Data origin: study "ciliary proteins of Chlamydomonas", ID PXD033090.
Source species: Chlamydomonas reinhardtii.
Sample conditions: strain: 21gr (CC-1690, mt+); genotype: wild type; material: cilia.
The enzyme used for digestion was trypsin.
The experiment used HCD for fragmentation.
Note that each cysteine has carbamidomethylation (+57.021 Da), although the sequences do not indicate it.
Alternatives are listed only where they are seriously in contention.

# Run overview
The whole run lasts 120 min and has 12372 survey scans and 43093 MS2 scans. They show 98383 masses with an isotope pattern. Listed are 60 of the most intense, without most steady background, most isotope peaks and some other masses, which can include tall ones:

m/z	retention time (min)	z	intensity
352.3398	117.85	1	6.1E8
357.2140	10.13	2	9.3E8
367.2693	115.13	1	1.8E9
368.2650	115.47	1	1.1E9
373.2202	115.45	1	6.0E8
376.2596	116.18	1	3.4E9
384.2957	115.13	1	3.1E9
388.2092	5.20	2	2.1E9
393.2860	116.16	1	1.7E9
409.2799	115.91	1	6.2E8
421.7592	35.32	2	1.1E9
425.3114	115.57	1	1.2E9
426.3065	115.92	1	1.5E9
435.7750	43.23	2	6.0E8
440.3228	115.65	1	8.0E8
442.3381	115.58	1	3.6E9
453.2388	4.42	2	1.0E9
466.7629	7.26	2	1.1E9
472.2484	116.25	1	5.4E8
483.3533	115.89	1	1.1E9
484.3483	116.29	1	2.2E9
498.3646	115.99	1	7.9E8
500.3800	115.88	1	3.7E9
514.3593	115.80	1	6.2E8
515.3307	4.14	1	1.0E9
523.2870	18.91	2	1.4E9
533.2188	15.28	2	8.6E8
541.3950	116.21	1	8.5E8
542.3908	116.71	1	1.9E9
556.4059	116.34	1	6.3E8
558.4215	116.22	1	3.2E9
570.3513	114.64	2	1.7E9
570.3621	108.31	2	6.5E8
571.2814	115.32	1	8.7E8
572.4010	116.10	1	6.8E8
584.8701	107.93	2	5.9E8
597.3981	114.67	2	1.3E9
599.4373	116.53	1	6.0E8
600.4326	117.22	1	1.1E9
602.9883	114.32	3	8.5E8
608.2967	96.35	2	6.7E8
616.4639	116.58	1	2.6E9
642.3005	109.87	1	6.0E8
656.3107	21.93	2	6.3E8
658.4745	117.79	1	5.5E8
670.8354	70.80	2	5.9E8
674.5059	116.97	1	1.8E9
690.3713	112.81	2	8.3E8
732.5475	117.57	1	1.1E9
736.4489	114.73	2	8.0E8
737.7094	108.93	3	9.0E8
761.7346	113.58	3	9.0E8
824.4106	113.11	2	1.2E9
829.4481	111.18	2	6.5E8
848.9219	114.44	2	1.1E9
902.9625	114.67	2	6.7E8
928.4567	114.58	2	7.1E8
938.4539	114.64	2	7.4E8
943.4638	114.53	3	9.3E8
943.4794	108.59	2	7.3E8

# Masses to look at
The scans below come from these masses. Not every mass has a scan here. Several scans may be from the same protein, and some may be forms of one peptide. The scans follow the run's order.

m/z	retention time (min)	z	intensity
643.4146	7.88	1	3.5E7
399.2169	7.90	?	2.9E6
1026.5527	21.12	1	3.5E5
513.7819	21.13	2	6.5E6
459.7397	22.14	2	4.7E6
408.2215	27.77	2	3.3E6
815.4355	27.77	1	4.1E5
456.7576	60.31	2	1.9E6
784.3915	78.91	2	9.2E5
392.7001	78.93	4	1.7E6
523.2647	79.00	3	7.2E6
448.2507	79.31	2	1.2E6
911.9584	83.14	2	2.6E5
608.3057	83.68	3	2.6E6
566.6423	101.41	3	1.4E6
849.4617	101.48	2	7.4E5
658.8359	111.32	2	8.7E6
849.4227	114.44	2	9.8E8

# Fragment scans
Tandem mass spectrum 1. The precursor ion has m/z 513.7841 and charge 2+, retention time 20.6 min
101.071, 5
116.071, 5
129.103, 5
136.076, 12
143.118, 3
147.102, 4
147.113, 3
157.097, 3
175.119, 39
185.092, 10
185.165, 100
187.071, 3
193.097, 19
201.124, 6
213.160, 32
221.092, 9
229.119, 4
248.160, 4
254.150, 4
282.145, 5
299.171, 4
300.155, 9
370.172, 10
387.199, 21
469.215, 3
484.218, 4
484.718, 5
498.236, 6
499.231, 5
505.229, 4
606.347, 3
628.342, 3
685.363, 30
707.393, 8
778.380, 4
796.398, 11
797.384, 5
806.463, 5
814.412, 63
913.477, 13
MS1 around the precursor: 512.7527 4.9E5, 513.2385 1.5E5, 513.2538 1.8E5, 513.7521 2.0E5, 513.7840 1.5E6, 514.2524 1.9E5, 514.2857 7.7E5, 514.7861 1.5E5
Ion assignments: 175.119 y1 +R | 387.199 y3 +PD | 628.342 y5 +IQ | 685.363 y6 +G | 814.412 y7 +E | 913.477 y8 +V | 213.160 b2 +IV | 370.172 y3-17 | 498.236 y4-17 | 796.398 y7-18 | 797.384 y7-17 | 185.165 a2 | 187.071 internal EG | 201.124 internal VE-28 | 229.119 internal VE | 282.145 internal EGI-18 | 299.171 internal GIQ | 300.155 internal EGI | 101.071 imm. Q
Suggested sequence: IVEGIQPDR (very high, 99%)
Protein: Uncharacterized protein (CHLRE_09g392282v5, A0A2K3DE97)

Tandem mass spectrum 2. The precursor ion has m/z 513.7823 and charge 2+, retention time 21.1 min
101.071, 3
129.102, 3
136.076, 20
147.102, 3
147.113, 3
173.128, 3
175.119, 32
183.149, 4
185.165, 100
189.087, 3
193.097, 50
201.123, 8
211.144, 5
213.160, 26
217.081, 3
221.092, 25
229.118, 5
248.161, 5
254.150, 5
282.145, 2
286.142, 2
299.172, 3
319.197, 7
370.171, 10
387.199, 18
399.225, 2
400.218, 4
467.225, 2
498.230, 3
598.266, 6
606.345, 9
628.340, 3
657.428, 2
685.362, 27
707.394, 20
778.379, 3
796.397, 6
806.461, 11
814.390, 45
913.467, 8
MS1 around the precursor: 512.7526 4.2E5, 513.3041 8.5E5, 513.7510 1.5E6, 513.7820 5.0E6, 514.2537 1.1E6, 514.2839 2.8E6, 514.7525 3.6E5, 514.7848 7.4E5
The same precursor as scan 1. Recurring here: that scan's b2, y1, y3, y5, y6 and y8.
Ion assignments: 175.119 y1 +R | 387.199 y3 +PD | 628.340 y5 +IQ | 685.362 y6 +G | 913.467 y8 +VE | 213.160 b2 +IV | 399.225 b4 +EG | 370.171 y3-17 | 498.230 y4-17 | 796.397 y7-18 | 185.165 a2 | 201.123 internal VE-28 | 229.118 internal VE | 299.172 internal GIQ | 101.071 imm. Q
Suggested sequence: IVEGIQPDR (very high, 99%)
Protein: Uncharacterized protein (CHLRE_09g392282v5, A0A2K3DE97)

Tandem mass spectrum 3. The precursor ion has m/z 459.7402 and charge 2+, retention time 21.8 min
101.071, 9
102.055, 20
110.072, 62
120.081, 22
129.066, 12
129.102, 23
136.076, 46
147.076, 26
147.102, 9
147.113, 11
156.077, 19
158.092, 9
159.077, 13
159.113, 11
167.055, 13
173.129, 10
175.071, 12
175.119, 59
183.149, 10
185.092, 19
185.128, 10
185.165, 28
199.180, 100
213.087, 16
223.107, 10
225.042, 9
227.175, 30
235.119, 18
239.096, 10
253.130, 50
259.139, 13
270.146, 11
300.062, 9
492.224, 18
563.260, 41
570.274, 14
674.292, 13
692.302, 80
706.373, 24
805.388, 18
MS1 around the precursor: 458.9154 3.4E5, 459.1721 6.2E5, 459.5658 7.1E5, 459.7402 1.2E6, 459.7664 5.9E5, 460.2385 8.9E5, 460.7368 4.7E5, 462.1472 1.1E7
Ion assignments: 175.119 y1 +R | 492.224 y4 +GME | 563.260 y5 +A | 692.302 y6 +E | 805.388 y7 +L | 227.175 b2 +LL | 158.092 y1-17 | 674.292 y6-18 | 199.180 a2 | 102.055 imm. E
Suggested sequence: LLEAGMER (very high, 99%)
Protein: Uncharacterized protein (CHLRE_09g392282v5, A0A2K3DE97)

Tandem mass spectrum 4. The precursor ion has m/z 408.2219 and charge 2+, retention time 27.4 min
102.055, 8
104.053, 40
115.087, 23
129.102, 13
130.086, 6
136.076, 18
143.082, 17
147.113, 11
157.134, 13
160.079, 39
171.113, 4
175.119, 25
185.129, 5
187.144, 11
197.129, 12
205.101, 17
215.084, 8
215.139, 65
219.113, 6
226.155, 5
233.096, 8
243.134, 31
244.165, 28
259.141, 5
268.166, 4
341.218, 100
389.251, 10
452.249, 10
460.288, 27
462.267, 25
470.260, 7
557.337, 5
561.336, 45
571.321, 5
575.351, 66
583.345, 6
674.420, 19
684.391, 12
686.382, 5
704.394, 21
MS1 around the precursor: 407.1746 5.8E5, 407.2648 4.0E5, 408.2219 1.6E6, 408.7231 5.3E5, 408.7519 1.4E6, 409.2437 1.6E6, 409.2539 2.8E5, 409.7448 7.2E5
Ion assignments: 147.113 y1 +K | 244.165 y2 +P | 341.218 y3 +P | 470.260 y4 +E | 583.345 y5 +L | 684.391 y6 +T | 233.096 b2 +MT | 129.102 y1-18 | 130.086 y1-17 | 226.155 y2-18 | 452.249 y4-18 | 215.084 b2-18 | 205.101 a2 | 102.055 imm. E | 104.053 imm. M
Suggested sequence: MTLEPPK (very high, 99%)
Protein: Uncharacterized protein (CHLRE_09g392282v5, A0A2K3DE97)
Probable second peptide in the scan: AALTALTR, charge 2, m/z 408.75; its peaks: 143.082 b2 | 175.119 y1 | 389.251 y3 | 460.288 y4 | 561.336 y5 | 674.420 y6

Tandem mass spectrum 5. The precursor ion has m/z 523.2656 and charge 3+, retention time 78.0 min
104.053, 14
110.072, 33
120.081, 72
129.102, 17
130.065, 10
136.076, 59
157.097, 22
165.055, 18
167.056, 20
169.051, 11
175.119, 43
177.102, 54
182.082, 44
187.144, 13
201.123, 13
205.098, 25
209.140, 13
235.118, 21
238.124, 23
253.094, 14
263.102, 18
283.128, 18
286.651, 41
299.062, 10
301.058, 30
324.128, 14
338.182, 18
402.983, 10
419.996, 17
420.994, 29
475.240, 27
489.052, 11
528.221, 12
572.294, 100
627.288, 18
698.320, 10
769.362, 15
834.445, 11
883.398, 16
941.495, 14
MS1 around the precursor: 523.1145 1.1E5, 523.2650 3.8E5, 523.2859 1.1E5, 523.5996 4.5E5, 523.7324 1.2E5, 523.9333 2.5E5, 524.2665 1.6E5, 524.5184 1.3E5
Ion assignments: 175.119 y1 +R | 338.182 y2 +Y | 475.240 y3 +H | 238.124 y3^2+ | 572.294 y4 +P | 286.651 y4^2+ | 941.495 y8 | 205.098 b2 +GF | 528.221 b5 +ADH | 627.288 b6 +V | 698.320 b7 +A | 769.362 b8 +A | 883.398 b9 +N | 177.102 a2 | 235.118 internal PH | 253.094 internal DH | 324.128 internal ADH | 110.072 imm. H | 120.081 imm. F | 136.076 imm. Y
Suggested sequence: GFADHVAANLPHYR (very high, 99%)
Protein: Uncharacterized protein (CHLRE_09g392282v5, A0A2K3DE97)

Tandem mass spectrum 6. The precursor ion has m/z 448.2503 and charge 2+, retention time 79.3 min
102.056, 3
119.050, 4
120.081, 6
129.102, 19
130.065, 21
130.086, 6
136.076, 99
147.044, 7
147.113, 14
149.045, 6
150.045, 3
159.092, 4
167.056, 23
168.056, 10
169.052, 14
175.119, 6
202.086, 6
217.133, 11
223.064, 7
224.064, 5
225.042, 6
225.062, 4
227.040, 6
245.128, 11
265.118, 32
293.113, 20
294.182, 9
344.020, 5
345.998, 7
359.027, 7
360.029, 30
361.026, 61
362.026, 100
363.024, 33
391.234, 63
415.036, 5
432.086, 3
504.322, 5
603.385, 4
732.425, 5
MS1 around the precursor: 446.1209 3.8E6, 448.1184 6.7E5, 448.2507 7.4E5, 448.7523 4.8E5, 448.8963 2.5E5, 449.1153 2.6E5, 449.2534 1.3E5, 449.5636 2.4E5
Ion assignments: 147.113 y1 +K | 294.182 y2 +F | 391.234 y3 +P | 504.322 y4 +I | 603.385 y5 +V | 732.425 y6 +E | 293.113 b2 +YE | 129.102 y1-18 | 130.086 y1-17 | 265.118 a2 | 102.056 imm. E | 120.081 imm. F | 136.076 imm. Y
Suggested sequence: YEVIPFK (very high, 99%)
Protein: Uncharacterized protein (CHLRE_09g392282v5, A0A2K3DE97)

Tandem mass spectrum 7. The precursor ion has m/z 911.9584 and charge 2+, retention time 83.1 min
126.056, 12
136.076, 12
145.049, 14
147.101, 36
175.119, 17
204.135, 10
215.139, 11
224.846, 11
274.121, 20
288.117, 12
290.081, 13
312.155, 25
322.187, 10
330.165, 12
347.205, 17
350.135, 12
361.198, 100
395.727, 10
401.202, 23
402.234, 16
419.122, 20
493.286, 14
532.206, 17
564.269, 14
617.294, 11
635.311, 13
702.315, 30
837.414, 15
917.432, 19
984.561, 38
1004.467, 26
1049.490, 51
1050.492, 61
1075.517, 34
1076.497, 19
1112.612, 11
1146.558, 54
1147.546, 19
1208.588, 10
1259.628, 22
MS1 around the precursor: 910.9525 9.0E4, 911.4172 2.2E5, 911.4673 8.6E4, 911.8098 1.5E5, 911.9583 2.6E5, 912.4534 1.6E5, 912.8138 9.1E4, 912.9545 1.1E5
Ion assignments: 175.119 y1 +R | 361.198 y2 +W | 702.315 y5 +PED | 917.432 y7 +SK | 1004.467 y8 +S | 1075.517 y9 +A | 1146.558 y10 +A | 1259.628 y11 +L | 215.139 b2 +LT | 330.165 b3 +D | 401.202 b4 +A | 564.269 b5 +Y | 312.155 b3-18 | 288.117 internal TDA | 350.135 internal DAY | 136.076 imm. Y
Suggested sequence: LTDAYLAASSKPEDWR (very high, 99%)
Protein: Uncharacterized protein (CHLRE_09g392282v5, A0A2K3DE97)
Probable second peptide in the scan: ICEELQPDTTSPEFR, charge 2, m/z 911.42; its peaks: 274.121 b2 | 322.187 y2 | 532.206 b4 | 635.311 y5 | 837.414 y7 | 1049.490 y9

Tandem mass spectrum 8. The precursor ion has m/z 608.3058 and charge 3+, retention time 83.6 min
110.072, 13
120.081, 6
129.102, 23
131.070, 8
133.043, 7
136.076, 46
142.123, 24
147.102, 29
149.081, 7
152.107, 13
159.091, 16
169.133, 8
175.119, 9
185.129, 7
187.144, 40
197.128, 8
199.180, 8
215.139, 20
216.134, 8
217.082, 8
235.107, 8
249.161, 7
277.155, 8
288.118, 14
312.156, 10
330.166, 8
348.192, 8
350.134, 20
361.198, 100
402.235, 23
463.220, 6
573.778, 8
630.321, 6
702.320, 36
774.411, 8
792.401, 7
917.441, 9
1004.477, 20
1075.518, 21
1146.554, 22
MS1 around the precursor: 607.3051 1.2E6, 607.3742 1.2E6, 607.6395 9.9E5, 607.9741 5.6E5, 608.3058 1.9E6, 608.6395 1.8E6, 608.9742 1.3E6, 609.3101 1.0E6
Same neutral mass as scan 7, at another charge and at about the same time. Recurring here: scan 7's b3, y1, y2, y5, y7, y8, y9 and y10.
Ion assignments: 175.119 y1 +R | 361.198 y2 +W | 702.320 y5 +PED | 917.441 y7 +SK | 1004.477 y8 +S | 1075.518 y9 +A | 1146.554 y10 +A | 573.778 y10^2+ | 630.321 y11^2+ +L | 215.139 b2 +LT | 330.166 b3 +D | 197.128 b2-18 | 312.156 b3-18 | 187.144 a2 | 185.129 internal LA | 216.134 internal SK | 217.082 internal TD | 235.107 internal AY | 249.161 internal YL-28 | 277.155 internal YL | 288.118 internal TDA | 348.192 internal AYL | 350.134 internal DAY | 463.220 internal DAYL | 136.076 imm. Y | 159.091 imm. W
Suggested sequence: LTDAYLAASSKPEDWR (very high, 99%)
Protein: Uncharacterized protein (CHLRE_09g392282v5, A0A2K3DE97)

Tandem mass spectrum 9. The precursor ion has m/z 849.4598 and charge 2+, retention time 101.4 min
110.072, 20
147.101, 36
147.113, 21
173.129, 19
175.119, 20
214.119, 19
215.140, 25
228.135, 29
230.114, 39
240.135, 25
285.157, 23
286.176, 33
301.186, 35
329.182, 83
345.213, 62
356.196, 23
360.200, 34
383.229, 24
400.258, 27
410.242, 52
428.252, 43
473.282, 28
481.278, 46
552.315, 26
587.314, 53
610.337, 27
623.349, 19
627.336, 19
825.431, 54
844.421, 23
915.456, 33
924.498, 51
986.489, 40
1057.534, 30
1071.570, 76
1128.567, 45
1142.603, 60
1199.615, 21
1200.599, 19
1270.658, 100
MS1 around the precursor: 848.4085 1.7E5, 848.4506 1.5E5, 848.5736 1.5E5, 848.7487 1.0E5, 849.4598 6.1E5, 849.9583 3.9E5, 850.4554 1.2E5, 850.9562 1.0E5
Ion assignments: 175.119 y1 +R | 360.200 y3 +GQ | 473.282 y4 +L | 610.337 y5 +H | 825.431 y7 +SQ | 924.498 y8 +V | 1071.570 y9 +F | 1142.603 y10 +A | 1270.658 y11 +Q | 329.182 b4 | 428.252 b5 +V | 627.336 b7 +QA | 240.135 b3-18 | 410.242 b5-18 | 173.129 a2 | 301.186 a4 | 228.135 internal VQ | 230.114 internal TGA | 110.072 imm. H
Suggested sequence: VTGAVQAFVSQHLGQR (very high, 99%)
Protein: Uncharacterized protein (CHLRE_09g392282v5, A0A2K3DE97)

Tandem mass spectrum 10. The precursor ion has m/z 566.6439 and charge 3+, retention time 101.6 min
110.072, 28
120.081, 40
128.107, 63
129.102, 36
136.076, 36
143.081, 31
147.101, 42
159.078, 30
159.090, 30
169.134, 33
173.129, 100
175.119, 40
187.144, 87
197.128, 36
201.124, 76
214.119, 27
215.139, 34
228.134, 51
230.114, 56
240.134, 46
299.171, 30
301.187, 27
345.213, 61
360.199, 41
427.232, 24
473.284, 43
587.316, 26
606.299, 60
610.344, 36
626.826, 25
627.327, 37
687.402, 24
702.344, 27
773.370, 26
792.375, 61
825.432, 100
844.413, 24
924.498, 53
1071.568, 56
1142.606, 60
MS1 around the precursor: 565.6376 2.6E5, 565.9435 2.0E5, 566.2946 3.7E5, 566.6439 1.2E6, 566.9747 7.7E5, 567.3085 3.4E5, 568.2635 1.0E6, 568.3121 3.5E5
The same neutral mass as scan 9, in a different charge state and at about the same time. Shared peaks include scan 9's y1, y3, y4, y5, y7, y8, y9 and y10.
Ion assignments: 175.119 y1 +R | 360.199 y3 +GQ | 473.284 y4 +L | 610.344 y5 +H | 825.432 y7 +SQ | 924.498 y8 +V | 1071.568 y9 +F | 1142.606 y10 +A | 201.124 b2 +VT | 626.826 y11-18^2+ | 627.327 y11-17^2+ | 240.134 b3-18 | 173.129 a2 | 159.078 internal TG | 228.134 internal VQ | 230.114 internal TGA | 299.171 internal AVQ | 110.072 imm. H | 120.081 imm. F
Suggested sequence: VTGAVQAFVSQHLGQR (very high, 99%)
Protein: Uncharacterized protein (CHLRE_09g392282v5, A0A2K3DE97)

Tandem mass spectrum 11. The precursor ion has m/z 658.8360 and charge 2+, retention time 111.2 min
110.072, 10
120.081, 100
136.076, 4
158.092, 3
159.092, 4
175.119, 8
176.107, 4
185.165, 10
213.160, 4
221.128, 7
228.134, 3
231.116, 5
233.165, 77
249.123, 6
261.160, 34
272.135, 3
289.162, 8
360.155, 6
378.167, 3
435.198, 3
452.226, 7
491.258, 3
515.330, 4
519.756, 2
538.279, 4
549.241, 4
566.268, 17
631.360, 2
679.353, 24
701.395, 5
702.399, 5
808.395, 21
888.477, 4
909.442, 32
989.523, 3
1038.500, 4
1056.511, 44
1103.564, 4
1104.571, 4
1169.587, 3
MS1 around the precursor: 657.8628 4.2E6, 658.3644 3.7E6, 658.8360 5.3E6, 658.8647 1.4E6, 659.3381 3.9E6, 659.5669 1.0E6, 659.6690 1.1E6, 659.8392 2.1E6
Ion assignments: 175.119 y1 +R | 289.162 y3 +GG | 452.226 y4 +Y | 566.268 y5 +N | 679.353 y6 +I | 808.395 y7 +E | 909.442 y8 +T | 1056.511 y9 +F | 1169.587 y10 +L | 261.160 b2 +FL | 158.092 y1-17 | 272.135 y3-17 | 435.198 y4-17 | 549.241 y5-17 | 1038.500 y9-18 | 519.756 y9-18^2+ | 233.165 a2 | 221.128 internal FT-28 | 228.134 internal IN | 249.123 internal FT | 360.155 internal FTE-18 | 378.167 internal FTE | 120.081 imm. F | 136.076 imm. Y
Suggested sequence: FLFTEINYGGR (very high, 99%)
Protein: Uncharacterized protein (CHLRE_09g392282v5, A0A2K3DE97)

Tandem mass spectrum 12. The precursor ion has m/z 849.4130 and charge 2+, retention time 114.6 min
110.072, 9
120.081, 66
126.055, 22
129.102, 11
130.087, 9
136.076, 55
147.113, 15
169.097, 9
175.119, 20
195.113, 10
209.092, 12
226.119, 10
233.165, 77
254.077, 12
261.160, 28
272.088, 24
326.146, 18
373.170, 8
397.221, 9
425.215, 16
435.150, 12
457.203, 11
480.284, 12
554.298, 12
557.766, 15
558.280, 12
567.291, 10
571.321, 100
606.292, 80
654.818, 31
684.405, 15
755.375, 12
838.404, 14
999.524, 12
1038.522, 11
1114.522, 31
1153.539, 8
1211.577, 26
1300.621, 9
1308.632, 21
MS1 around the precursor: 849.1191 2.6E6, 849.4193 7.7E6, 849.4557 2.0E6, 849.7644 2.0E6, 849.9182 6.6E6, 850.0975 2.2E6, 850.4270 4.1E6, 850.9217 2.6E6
Ion assignments: 147.113 y1 +K | 755.375 y6 | 1114.522 y9 +PFD | 557.766 y9^2+ | 1211.577 y10 +P | 606.292 y10^2+ | 1308.632 y11 +P | 654.818 y11^2+ | 261.160 b2 +FI | 129.102 y1-18 | 130.087 y1-17 | 1038.522 b9-18 | 233.165 a2 | 195.113 internal PP | 120.081 imm. F | 136.076 imm. Y
Suggested sequence: FIEPPPFDLATCYK (high, 90%)
Protein: Uncharacterized protein (CHLRE_09g392282v5, A0A2K3DE97)

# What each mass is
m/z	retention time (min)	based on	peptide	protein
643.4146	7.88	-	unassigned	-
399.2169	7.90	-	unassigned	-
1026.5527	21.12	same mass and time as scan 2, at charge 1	IVEGIQPDR	Uncharacterized protein (A0A2K3DE97)
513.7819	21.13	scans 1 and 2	IVEGIQPDR	Uncharacterized protein (A0A2K3DE97)
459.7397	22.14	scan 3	LLEAGMER	Uncharacterized protein (A0A2K3DE97)
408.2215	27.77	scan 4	MTLEPPK	Uncharacterized protein (A0A2K3DE97)
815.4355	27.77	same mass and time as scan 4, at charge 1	MTLEPPK	Uncharacterized protein (A0A2K3DE97)
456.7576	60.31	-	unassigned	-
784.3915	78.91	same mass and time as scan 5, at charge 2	GFADHVAANLPHYR	Uncharacterized protein (A0A2K3DE97)
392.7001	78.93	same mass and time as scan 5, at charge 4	GFADHVAANLPHYR	Uncharacterized protein (A0A2K3DE97)
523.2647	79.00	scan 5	GFADHVAANLPHYR	Uncharacterized protein (A0A2K3DE97)
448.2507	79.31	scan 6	YEVIPFK	Uncharacterized protein (A0A2K3DE97)
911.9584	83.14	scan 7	LTDAYLAASSKPEDWR	Uncharacterized protein (A0A2K3DE97)
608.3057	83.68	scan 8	LTDAYLAASSKPEDWR	Uncharacterized protein (A0A2K3DE97)
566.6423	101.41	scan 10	VTGAVQAFVSQHLGQR	Uncharacterized protein (A0A2K3DE97)
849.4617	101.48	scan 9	VTGAVQAFVSQHLGQR	Uncharacterized protein (A0A2K3DE97)
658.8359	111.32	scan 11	FLFTEINYGGR	Uncharacterized protein (A0A2K3DE97)
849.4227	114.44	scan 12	FIEPPPFDLATCYK	Uncharacterized protein (A0A2K3DE97)

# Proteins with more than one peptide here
- Scans 1, 2, 3, 4, 5, 6, 7, 8, 9, 10, 11 and 12: 9 peptides of Uncharacterized protein (CHLRE_09g392282v5, A0A2K3DE97). These scans cover residues 3473-3486, 3524-3553, 3604-3611, 3633-3641, 3669-3675, 3688-3703, 3752-3758 and 3762-3772 of its 4165 residues.